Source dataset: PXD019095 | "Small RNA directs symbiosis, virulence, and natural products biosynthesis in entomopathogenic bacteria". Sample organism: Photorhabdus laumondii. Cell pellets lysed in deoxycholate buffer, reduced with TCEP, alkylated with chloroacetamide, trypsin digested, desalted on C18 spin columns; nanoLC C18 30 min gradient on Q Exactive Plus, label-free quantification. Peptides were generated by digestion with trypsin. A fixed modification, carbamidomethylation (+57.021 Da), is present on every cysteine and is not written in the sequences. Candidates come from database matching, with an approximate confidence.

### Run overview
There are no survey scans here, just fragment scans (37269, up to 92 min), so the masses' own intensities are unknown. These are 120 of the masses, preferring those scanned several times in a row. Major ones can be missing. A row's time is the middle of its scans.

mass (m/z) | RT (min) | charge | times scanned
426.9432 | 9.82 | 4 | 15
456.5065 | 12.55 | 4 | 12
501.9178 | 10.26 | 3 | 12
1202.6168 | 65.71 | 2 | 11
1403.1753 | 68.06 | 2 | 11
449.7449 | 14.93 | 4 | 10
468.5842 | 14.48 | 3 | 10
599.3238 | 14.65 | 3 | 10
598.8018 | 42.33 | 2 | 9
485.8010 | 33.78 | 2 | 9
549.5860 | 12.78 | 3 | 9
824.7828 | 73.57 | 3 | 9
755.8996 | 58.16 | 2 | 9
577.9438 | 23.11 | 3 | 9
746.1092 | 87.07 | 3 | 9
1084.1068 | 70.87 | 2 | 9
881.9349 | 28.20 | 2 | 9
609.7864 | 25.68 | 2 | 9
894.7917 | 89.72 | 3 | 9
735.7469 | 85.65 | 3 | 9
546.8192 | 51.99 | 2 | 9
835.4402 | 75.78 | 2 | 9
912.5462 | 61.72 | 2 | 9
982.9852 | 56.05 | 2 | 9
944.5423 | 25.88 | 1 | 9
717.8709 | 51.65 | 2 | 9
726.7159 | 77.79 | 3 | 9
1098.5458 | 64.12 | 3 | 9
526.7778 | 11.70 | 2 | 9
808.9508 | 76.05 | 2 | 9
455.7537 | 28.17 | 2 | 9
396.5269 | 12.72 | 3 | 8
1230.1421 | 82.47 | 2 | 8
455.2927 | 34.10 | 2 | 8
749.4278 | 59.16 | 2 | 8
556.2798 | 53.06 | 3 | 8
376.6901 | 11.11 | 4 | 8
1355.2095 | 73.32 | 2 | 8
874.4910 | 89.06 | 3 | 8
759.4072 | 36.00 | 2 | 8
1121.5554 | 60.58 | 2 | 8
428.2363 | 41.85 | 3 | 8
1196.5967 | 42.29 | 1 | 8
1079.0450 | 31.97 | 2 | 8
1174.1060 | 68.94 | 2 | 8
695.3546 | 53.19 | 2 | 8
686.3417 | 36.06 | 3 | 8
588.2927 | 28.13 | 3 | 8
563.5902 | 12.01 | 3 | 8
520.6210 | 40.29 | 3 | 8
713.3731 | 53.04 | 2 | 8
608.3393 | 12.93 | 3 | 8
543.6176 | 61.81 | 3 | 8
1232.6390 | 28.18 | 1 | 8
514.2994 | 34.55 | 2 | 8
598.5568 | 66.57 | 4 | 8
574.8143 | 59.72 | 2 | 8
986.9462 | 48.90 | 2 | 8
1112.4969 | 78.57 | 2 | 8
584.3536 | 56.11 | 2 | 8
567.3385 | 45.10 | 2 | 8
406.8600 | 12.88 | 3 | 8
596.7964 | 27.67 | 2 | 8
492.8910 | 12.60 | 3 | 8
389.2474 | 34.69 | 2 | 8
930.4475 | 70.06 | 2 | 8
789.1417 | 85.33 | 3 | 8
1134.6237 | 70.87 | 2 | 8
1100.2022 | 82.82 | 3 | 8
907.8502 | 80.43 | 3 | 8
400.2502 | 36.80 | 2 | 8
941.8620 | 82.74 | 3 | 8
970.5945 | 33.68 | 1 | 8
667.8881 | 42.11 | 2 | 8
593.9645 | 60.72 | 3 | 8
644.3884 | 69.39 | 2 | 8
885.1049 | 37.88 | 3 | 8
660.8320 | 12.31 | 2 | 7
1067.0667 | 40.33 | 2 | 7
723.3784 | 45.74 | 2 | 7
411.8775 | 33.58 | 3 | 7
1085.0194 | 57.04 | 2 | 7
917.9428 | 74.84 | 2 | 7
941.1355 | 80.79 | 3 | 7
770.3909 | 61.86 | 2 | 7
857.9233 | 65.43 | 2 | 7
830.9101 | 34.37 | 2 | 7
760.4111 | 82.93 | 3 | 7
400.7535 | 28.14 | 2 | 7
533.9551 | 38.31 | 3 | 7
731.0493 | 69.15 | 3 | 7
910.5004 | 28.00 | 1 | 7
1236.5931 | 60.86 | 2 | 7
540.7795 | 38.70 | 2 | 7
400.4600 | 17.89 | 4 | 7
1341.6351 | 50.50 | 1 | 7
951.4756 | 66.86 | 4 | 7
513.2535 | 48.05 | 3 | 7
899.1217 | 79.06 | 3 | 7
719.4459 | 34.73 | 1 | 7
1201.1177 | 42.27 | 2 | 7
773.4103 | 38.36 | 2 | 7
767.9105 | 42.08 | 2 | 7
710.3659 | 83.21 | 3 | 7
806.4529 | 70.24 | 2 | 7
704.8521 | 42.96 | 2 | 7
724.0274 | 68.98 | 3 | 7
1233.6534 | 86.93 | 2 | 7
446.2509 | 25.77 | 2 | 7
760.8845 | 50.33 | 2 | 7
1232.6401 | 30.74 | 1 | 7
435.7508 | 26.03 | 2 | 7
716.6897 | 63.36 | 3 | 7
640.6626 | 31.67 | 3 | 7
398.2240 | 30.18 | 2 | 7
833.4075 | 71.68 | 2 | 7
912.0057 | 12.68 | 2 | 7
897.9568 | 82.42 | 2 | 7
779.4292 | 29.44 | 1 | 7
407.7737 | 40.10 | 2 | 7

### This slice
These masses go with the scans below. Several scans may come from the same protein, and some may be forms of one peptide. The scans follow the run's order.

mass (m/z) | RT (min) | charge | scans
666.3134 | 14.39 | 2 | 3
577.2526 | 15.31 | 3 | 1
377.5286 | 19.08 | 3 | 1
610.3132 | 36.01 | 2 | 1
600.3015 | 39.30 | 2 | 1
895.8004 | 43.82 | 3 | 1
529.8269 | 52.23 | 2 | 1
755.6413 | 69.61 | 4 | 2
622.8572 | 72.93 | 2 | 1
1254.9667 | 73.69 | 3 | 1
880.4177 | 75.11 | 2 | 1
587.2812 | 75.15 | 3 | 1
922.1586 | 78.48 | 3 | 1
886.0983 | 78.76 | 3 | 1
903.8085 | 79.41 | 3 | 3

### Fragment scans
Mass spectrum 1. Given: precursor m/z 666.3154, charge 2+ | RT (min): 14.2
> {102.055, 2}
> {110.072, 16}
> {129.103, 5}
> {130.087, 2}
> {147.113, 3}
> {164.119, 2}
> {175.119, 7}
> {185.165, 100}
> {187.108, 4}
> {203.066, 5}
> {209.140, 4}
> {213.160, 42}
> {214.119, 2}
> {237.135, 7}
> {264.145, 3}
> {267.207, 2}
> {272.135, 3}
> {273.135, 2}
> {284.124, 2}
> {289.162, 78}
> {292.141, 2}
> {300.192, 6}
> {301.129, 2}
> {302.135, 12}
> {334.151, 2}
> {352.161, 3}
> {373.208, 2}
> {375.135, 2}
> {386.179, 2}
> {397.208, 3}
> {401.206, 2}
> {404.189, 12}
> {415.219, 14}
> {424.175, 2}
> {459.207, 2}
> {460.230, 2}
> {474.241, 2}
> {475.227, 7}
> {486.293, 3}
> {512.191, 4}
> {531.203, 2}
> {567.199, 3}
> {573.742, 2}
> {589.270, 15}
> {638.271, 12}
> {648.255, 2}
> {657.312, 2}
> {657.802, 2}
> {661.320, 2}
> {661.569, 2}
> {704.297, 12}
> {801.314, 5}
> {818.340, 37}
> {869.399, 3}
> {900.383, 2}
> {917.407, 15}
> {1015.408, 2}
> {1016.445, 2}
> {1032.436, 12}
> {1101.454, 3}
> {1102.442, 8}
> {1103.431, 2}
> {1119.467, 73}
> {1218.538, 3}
What each peak is: -
Likeliest peptide: none found

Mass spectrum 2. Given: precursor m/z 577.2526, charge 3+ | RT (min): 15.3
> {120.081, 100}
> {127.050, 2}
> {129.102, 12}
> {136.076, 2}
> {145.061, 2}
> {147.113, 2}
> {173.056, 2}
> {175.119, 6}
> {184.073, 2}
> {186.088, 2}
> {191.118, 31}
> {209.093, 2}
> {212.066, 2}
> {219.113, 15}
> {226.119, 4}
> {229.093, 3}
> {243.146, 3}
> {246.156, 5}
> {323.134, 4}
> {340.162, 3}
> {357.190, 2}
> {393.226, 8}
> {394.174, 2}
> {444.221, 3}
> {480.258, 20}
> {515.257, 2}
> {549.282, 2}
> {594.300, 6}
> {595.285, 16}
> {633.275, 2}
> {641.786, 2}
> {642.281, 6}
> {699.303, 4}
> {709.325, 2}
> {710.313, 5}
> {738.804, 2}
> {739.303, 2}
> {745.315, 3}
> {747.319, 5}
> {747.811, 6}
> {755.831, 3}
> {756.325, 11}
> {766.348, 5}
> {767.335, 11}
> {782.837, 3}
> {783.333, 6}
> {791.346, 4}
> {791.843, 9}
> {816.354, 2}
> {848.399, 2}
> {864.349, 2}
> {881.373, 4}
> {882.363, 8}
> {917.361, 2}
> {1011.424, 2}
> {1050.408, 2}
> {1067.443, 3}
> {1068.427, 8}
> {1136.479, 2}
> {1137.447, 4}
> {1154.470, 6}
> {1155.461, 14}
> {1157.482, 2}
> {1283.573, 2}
What each peak is: -
Likeliest peptide: no peptide assigned
A peptide near this m/z would explain some peaks: FANNKSGEDGDNSFAR (3+, m/z 576.92): y1 175.119, b2 219.113, y2 246.156, y3 393.226, y4 480.258, y5 594.300, y6 709.325, y7 766.348, b8 848.399, y8 881.373, y10 1067.443, y11 1154.470

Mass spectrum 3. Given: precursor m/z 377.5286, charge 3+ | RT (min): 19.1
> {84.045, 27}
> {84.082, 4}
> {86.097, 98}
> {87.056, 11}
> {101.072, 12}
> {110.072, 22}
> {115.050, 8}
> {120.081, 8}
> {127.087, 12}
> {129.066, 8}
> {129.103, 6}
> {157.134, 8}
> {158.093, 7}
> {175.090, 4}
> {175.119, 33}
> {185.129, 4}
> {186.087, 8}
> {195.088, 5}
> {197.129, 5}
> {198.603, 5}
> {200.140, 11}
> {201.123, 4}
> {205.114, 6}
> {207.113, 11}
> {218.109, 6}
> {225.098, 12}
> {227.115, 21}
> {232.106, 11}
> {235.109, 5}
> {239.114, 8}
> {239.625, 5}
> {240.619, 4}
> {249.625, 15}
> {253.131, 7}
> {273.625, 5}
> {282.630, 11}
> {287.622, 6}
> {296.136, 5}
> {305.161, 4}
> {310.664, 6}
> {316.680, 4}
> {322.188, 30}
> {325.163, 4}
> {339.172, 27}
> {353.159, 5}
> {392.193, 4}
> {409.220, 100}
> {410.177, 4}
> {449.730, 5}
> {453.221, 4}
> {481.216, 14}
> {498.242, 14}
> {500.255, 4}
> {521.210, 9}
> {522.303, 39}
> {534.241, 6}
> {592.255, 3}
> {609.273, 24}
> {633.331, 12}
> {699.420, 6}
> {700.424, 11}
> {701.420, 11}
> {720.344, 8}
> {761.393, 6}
What each peak is:
175.119	y1 +R
322.188	y2 +F
409.220	y3 +S
205.114	y3++
522.303	y4 +L
115.050	b2 +GG
353.159	b4 +TH
410.177	b5 +G
481.216	b6 +A
609.273	b7 +Q
158.093	y1-NH3
305.161	y2-NH3
392.193	y3-NH3
633.331	y5-NH3
316.680	y5-H2O++
761.393	y7-NH3
449.730	y8-NH3++
500.255	y9-NH3++
232.106	b6-H2O++
296.136	b7-H2O++
87.056	a2
325.163	a4
453.221	a6
129.066	internal GA
195.088	internal HG
201.123	internal LS
207.113	internal SF-CO
235.109	internal SF
239.114	internal TH
84.045	Imm-Q-NH3
86.097	Imm-L/I
101.072	Imm-Q
110.072	Imm-H
120.081	Imm-F
Likeliest peptide: GGTHGAQLSFR
Match probability: 0.99
From: Peptidase T (pepT, A0A6L9JLH5)

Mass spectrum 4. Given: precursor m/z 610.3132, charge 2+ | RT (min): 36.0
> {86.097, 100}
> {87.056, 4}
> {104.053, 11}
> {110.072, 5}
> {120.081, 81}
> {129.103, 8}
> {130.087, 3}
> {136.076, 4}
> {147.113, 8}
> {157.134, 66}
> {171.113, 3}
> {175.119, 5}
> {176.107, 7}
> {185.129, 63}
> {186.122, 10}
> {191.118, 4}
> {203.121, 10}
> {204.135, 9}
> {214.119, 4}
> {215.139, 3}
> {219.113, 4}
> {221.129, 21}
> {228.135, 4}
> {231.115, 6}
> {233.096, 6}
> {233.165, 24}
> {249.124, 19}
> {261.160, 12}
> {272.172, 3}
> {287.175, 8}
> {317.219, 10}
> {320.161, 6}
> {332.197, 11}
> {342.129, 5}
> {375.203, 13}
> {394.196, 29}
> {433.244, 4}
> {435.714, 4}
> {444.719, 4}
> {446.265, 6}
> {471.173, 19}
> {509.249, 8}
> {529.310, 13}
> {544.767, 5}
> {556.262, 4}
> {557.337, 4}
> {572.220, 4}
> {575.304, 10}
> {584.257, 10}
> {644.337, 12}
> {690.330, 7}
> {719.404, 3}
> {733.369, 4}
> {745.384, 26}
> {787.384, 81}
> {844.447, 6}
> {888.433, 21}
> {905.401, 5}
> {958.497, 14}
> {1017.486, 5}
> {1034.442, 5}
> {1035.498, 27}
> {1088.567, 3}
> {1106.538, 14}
What each peak is:
147.113	y1 +K
204.135	y2 +G
317.219	y3 +I
446.265	y4 +E
575.304	y5 +E
690.330	y6 +D
787.384	y7 +P
394.196	y7++
888.433	y8 +T
444.719	y8++
1035.498	y9 +F
1106.538	y10 +A
185.129	b2 +IA
332.197	b3 +F
433.244	b4 +T
129.103	y1-H2O
130.087	y1-NH3
186.122	y2-H2O
435.714	y8-H2O++
1017.486	y9-H2O
509.249	y9-H2O++
544.767	y10-H2O++
157.134	a2
171.113	internal IG
191.118	internal AF-CO
219.113	internal AF
221.129	internal FT-CO
231.115	internal FT-H2O
249.124	internal FT
320.161	internal AFT
342.129	internal PDE
471.173	internal PDEE
584.257	internal PDEEI
86.097	Imm-L/I
120.081	Imm-F
Likeliest peptide: IAFTPDEEIGK
Match probability: 0.99
From: Peptidase T (pepT, A0A6L9JLH5)

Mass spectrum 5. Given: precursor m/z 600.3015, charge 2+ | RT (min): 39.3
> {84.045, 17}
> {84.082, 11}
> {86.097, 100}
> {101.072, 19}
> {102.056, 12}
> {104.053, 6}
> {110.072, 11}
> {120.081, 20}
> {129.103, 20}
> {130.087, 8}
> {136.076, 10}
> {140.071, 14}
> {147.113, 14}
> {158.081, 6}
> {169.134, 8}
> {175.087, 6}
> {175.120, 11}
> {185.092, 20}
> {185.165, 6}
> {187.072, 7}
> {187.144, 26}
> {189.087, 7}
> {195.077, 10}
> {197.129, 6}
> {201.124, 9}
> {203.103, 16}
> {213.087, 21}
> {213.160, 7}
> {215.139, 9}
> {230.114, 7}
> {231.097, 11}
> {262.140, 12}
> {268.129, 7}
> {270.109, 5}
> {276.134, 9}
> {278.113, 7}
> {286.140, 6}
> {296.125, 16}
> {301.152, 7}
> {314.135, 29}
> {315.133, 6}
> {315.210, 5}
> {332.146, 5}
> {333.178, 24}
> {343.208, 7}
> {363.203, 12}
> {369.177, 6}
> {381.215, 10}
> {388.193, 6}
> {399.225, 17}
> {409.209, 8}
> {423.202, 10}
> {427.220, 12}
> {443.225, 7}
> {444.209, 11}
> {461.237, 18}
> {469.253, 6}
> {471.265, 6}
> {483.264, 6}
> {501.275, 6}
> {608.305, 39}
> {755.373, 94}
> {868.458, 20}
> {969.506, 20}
What each peak is:
147.113	y1 +K
262.140	y2 +D
333.178	y3 +A
461.237	y4 +Q
608.305	y5 +F
755.373	y6 +F
868.458	y7 +I
969.506	y8 +T
231.097	b2 +ET
332.146	b3 +T
129.103	y1-H2O
130.087	y1-NH3
443.225	y4-H2O
444.209	y4-NH3
213.087	b2-H2O
314.135	b3-H2O
427.220	b4-H2O
102.056	a1
203.103	a2
187.072	internal AD
187.144	internal TI-CO
197.129	internal TI-H2O
215.139	internal TI
276.134	internal FQ
315.133	internal QAD
423.202	internal FFQ
84.045	Imm-E-H2O
84.082	Imm-K-NH3
86.097	Imm-L/I
101.072	Imm-Q
120.081	Imm-F
Likeliest peptide: ETTIFFQADK
Match probability: 0.99
From: Biopolymer transport protein ExbD (exbD, A0A6L9JRM0)

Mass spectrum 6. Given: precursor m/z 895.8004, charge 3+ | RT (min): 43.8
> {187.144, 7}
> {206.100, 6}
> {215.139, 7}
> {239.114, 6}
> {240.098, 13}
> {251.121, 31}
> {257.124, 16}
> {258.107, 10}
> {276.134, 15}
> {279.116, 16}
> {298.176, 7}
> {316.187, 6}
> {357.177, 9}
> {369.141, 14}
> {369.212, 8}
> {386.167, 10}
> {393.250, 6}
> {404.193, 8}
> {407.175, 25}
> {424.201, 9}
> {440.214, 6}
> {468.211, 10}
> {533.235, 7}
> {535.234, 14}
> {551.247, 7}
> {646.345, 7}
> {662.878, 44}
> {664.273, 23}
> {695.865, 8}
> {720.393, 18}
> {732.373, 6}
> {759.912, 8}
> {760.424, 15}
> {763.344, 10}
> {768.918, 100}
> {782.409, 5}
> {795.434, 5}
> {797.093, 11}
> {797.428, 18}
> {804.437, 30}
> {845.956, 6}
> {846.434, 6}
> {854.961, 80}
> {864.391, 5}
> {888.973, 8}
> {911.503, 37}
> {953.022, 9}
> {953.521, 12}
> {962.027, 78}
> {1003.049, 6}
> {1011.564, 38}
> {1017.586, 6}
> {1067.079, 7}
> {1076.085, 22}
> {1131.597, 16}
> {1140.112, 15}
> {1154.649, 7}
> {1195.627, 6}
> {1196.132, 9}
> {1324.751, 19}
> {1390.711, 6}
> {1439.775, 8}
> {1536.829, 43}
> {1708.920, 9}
What each peak is: -
Likeliest peptide: no peptide assigned

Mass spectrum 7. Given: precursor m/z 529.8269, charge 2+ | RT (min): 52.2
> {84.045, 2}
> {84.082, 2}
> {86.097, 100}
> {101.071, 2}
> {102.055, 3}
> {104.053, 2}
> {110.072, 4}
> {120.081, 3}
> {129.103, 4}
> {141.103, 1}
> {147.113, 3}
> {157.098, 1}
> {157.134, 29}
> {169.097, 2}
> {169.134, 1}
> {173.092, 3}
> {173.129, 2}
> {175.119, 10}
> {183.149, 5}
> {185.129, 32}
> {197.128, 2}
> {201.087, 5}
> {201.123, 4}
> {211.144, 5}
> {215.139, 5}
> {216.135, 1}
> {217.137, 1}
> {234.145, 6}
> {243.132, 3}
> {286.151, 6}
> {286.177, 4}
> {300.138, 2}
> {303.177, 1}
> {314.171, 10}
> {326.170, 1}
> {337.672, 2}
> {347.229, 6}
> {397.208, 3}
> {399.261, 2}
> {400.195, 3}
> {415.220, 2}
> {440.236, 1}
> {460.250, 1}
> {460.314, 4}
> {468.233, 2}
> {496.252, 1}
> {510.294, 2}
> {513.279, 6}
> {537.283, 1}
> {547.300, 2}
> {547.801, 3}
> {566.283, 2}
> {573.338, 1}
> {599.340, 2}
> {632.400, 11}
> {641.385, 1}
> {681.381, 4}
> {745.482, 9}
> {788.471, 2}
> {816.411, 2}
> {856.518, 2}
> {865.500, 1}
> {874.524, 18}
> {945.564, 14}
What each peak is:
147.113	y1 +K
234.145	y2 +S
347.229	y3 +L
460.314	y4 +L
632.400	y6 +TA
745.482	y7 +L
874.524	y8 +E
945.564	y9 +A
185.129	b2 +IA
314.171	b3 +E
599.340	b6 +LTA
129.103	y1-H2O
216.135	y2-H2O
856.518	y8-H2O
510.294	b5-H2O
157.134	a2
286.177	a3
173.092	internal TA
173.129	internal LS-CO
197.128	internal LT-H2O
201.087	internal AE
201.123	internal LS
215.139	internal LT
243.132	internal EL
399.261	internal LTAL
415.220	internal AELT
84.045	Imm-E-H2O
84.082	Imm-K-NH3
86.097	Imm-L/I
102.055	Imm-E
Likeliest peptide: IAELTALLSK
Match probability: 0.99
From: Peptidase T (pepT, A0A6L9JLH5)

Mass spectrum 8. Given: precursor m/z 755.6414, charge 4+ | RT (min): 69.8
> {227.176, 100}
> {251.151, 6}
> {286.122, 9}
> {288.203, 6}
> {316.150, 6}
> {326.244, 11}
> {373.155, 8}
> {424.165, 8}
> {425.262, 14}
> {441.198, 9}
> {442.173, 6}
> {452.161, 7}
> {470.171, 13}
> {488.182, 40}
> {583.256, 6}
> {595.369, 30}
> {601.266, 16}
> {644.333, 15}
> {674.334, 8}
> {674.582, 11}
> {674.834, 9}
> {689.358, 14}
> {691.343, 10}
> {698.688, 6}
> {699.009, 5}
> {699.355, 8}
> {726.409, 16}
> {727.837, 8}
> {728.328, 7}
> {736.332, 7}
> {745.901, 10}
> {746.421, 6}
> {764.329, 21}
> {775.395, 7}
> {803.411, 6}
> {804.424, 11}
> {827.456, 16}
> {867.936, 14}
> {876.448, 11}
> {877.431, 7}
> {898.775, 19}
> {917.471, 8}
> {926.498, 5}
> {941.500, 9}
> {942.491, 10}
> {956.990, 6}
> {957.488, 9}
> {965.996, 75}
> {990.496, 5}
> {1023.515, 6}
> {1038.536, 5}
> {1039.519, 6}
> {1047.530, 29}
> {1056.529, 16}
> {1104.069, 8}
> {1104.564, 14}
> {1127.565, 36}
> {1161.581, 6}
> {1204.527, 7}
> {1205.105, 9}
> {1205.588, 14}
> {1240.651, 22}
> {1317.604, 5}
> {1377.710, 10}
What each peak is: -
Likeliest peptide: unassigned

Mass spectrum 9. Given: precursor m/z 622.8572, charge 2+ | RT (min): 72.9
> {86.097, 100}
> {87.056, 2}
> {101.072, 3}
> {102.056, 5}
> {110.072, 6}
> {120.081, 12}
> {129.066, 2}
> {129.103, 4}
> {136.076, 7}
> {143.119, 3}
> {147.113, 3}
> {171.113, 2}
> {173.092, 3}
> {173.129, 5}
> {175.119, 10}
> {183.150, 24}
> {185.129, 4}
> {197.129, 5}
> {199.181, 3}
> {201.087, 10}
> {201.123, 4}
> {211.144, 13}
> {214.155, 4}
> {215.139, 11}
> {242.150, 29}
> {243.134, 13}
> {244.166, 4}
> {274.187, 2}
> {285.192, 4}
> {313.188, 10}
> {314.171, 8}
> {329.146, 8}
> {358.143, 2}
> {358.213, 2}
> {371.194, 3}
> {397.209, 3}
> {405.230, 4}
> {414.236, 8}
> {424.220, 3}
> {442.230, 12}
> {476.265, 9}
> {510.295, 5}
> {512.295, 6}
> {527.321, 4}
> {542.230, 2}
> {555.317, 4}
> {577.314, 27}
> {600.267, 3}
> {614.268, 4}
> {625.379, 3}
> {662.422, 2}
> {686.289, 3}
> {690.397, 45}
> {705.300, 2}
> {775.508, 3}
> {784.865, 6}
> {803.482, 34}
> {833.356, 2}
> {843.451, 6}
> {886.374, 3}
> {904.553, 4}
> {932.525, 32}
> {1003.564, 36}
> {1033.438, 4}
What each peak is:
175.119	y1 +R
274.187	y2 +V
405.230	y3 +M
476.265	y4 +A
577.314	y5 +T
690.397	y6 +I
803.482	y7 +I
932.525	y8 +E
1003.564	y9 +A
129.066	b2 +AG
242.150	b3 +I
313.188	b4 +A
442.230	b5 +E
555.317	b6 +I
424.220	b5-H2O
101.072	a2
214.155	a3
285.192	a4
414.236	a5
527.321	a6
143.119	internal GI-CO
171.113	internal GI
173.092	internal TA
185.129	internal IA
197.129	internal IT-H2O
201.087	internal AE
215.139	internal IT
243.134	internal EI
314.171	internal IAE
371.194	internal GIAE
86.097	Imm-L/I
102.056	Imm-E
Likeliest peptide: AGIAEIITAMVR
Match probability: 0.99
From: Peptidase T (pepT, A0A6L9JLH5)

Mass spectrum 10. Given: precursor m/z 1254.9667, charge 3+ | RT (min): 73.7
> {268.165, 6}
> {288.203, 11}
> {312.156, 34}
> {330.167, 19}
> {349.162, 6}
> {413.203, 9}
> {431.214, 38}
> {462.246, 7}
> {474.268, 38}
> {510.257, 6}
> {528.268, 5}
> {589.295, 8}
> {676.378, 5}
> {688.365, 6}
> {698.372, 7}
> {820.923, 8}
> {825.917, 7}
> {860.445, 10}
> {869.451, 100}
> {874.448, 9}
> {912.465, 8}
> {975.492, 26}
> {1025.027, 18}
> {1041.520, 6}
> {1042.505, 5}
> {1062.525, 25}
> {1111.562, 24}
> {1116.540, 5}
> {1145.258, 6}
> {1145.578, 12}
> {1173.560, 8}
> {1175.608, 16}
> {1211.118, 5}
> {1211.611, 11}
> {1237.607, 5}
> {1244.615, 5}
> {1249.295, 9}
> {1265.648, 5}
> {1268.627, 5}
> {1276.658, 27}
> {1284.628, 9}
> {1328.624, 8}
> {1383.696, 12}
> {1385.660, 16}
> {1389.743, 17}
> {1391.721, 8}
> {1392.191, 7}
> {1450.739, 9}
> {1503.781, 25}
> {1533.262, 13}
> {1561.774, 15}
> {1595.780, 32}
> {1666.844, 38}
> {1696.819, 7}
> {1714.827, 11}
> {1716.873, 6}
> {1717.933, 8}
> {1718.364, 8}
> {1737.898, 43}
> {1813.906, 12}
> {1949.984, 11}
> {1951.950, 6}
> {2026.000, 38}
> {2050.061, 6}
What each peak is: -
Likeliest peptide: not identified

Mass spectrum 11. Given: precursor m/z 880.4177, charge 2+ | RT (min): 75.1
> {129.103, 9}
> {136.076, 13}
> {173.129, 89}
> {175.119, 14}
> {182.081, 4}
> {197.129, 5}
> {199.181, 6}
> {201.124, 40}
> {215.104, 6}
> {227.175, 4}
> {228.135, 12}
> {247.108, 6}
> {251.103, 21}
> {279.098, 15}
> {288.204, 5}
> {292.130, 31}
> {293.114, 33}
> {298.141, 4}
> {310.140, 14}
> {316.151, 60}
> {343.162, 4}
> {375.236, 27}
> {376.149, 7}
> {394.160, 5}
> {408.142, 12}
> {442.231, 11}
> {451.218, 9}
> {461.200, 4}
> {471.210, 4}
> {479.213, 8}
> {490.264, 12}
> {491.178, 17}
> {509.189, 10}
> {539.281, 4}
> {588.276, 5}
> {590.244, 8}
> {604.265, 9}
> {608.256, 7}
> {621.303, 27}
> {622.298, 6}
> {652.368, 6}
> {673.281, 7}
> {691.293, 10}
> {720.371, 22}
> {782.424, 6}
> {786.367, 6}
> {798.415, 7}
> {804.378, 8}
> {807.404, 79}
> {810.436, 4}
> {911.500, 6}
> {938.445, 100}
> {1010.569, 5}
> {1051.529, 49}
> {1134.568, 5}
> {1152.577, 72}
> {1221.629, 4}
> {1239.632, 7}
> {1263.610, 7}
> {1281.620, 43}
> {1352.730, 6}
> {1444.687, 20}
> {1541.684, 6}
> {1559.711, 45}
What each peak is:
175.119	y1 +R
288.204	y2 +L
375.236	y3 +S
490.264	y4 +D
621.303	y5 +M
720.371	y6 +V
807.404	y7 +S
938.445	y8 +M
1051.529	y9 +L
1152.577	y10 +T
1281.620	y11 +E
1444.687	y12 +Y
1559.711	y13 +D
201.124	b2 +TV
316.151	b3 +D
479.213	b4 +Y
608.256	b5 +E
1134.568	y10-H2O
1263.610	y11-H2O
298.141	b3-H2O
461.200	b4-H2O
590.244	b5-H2O
691.293	b6-H2O
804.378	b7-H2O
173.129	a2
451.218	a4
215.104	internal VD
251.103	internal DY-CO
279.098	internal DY
293.114	internal YE
376.149	internal YET-H2O
394.160	internal YET
408.142	internal DYE
509.189	internal DYET
136.076	Imm-Y
622.298	y5 isotope
Likeliest peptide: TVDYETLMSVMDSLR
Match probability: 0.99
From: Biopolymer transport protein ExbD (exbD, A0A6L9JRM0)

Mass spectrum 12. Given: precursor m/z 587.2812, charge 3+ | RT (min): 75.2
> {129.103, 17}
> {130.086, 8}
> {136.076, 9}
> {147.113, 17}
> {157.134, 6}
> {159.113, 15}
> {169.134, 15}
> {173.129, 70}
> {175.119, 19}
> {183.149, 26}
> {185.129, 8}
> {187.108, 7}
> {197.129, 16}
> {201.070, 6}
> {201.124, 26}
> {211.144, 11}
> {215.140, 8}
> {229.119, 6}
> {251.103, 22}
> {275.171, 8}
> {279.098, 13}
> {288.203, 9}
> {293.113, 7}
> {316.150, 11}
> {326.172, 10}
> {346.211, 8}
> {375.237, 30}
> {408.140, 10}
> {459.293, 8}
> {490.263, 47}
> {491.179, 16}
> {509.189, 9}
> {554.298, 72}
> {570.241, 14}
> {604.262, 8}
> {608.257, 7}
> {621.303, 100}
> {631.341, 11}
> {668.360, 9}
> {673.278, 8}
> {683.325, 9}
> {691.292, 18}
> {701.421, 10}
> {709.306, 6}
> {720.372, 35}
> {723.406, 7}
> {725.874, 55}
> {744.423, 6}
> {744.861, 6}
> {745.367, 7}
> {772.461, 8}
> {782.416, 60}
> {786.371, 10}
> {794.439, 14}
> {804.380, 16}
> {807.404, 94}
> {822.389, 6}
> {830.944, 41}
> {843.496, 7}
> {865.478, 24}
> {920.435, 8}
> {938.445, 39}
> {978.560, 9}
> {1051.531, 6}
Same neutral mass as scan 11, in a different charge state and at about the same time. The peaks in common include scan 11's y2, y3, y4, y5, y6, y7, y8 and y9.
What each peak is:
175.119	y1 +R
288.203	y2 +L
375.237	y3 +S
490.263	y4 +D
621.303	y5 +M
720.372	y6 +V
807.404	y7 +S
938.445	y8 +M
1051.531	y9 +L
201.124	b2 +TV
316.150	b3 +D
608.257	b5 +YE
709.306	b6 +T
822.389	b7 +L
920.435	y8-H2O
691.292	b6-H2O
804.380	b7-H2O
173.129	a2
159.113	internal SV-CO
187.108	internal SV
197.129	internal TL-H2O
215.140	internal TL
251.103	internal DY-CO
279.098	internal DY
293.113	internal YE
408.140	internal DYE
509.189	internal DYET
136.076	Imm-Y
Likeliest peptide: TVDYETLMSVMDSLR
Match probability: 0.99
From: Biopolymer transport protein ExbD (exbD, A0A6L9JRM0)

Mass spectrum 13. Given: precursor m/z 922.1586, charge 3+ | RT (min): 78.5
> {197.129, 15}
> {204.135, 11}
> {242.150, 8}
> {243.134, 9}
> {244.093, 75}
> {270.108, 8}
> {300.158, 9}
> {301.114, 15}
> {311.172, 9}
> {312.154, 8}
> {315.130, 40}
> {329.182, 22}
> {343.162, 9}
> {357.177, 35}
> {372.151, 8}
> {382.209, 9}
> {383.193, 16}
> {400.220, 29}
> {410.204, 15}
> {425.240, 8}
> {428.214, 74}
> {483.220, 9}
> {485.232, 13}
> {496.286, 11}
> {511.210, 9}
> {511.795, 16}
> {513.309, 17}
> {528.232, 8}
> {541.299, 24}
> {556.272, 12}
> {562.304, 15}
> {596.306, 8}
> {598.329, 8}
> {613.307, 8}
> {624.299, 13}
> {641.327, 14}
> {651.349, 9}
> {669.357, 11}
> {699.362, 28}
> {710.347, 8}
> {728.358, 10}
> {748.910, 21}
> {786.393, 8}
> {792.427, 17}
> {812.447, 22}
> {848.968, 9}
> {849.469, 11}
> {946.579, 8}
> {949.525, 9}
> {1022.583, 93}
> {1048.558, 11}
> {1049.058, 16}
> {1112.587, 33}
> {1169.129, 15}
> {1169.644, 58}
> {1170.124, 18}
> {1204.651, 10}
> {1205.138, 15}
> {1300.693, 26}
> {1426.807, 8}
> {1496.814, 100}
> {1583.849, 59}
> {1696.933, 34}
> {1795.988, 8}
What each peak is:
204.135	y2 +GK
562.304	y5 +NML
699.362	y6 +H
812.447	y7 +L
1022.583	y9 +PI
511.795	y9++
1169.644	y10 +F
1300.693	y11 +M
1496.814	y13 +PV
748.910	y13++
1583.849	y14 +S
792.427	y14++
1696.933	y15 +L
848.968	y15++
1795.988	y16 +V
1048.558	y19++ +GNE
1112.587	y21++ +GA
1169.129	y22++ +L
1204.651	y23++ +A
244.093	b3 +GGE
357.177	b4 +I
428.214	b5 +A
541.299	b6 +L
669.357	b8 +GA
410.204	b5-H2O
651.349	b8-H2O
329.182	a4
400.220	a5
513.309	a6
197.129	internal PV
242.150	internal ALG
243.134	internal EI
300.158	internal GEI
301.114	internal GNE
343.162	internal NEV
372.151	internal AGNE
849.469	y15++ isotope
1049.058	y19++ isotope
1205.138	y23++ isotope
Likeliest peptide: GGEIALGAGNEVLSPVMFPILHNMLGK
Match probability: 0.99
From: Peptidase T (pepT, A0A6L9JLH5)

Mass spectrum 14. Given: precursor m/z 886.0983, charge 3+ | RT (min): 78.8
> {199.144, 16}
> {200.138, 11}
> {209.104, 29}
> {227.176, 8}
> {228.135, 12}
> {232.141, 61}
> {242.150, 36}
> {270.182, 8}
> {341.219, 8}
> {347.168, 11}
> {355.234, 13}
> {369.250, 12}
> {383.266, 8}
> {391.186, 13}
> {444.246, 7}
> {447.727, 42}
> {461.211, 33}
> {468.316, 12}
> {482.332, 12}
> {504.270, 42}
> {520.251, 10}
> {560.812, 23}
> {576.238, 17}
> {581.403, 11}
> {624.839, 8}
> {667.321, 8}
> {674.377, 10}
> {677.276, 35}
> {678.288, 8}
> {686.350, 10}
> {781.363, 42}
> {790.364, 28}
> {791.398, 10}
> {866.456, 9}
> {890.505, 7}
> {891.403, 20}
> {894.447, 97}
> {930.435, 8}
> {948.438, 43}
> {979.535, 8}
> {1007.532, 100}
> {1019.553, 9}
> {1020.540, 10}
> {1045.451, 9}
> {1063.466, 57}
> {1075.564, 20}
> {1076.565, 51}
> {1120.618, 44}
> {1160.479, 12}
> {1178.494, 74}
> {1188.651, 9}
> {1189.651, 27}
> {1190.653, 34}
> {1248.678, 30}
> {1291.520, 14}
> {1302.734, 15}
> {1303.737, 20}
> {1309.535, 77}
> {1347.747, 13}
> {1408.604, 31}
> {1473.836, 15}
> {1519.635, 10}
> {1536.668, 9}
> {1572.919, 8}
What each peak is: -
Likeliest peptide: unknown
A peptide near this m/z would explain some peaks: VVVGLLLGEVISSNELK (2+, m/z 885.03): b2 199.144, b4 355.234, b5 468.316, b6 581.403, y10 1075.564, y11 1188.651

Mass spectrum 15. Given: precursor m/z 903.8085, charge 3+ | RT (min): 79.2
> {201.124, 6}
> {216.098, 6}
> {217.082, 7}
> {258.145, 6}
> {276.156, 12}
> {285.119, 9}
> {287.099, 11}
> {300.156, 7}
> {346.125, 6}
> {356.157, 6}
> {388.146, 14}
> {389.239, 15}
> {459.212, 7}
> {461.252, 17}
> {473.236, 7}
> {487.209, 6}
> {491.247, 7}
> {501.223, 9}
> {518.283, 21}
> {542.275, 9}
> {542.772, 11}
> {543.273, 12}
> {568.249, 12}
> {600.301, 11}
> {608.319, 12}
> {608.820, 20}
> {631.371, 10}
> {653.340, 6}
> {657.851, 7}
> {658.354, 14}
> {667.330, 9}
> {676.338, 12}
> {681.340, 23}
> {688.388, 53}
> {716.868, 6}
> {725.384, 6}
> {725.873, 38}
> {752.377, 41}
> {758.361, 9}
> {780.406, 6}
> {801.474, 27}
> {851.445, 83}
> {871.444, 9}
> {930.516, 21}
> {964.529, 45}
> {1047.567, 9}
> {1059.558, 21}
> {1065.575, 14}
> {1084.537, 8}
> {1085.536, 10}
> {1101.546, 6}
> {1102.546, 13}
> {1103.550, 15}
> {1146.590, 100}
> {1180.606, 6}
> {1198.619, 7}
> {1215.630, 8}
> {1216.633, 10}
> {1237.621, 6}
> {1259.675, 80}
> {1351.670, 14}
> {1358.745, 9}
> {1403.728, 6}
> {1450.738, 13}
What each peak is: -
Likeliest peptide: none found
A peptide near this m/z would explain some peaks: QASITQELTEIVSGASAV (2+, m/z 902.47): y3 276.156, y6 491.247, b7 758.361, b8 871.444, b10 1101.546

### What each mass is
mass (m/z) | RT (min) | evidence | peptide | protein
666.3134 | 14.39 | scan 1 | not assigned | -
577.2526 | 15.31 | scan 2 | not assigned | -
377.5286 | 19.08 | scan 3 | GGTHGAQLSFR | pepT
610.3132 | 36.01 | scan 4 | IAFTPDEEIGK | pepT
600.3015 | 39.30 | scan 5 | ETTIFFQADK | exbD
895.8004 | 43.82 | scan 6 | not assigned | -
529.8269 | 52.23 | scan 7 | IAELTALLSK | pepT
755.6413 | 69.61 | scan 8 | not assigned | -
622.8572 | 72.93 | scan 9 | AGIAEIITAMVR | pepT
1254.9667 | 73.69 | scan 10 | not assigned | -
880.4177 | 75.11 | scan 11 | TVDYETLMSVMDSLR | exbD
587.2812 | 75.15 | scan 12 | TVDYETLMSVMDSLR | exbD
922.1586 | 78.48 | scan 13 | GGEIALGAGNEVLSPVMFPILHNMLGK | pepT
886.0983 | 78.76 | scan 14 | not assigned | -
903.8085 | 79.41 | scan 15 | not assigned | -

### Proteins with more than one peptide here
- Scans 3, 4, 7, 9 and 13: 5 peptides of Peptidase T (pepT, A0A6L9JLH5). These scans cover residues 100-126, 143-154, 167-177, 354-364 and 400-409 of its 421 residues.
- Scans 5, 11 and 12: 2 peptides of Biopolymer transport protein ExbD (exbD, A0A6L9JRM0). These scans cover residues 99-123 of its 141 residues.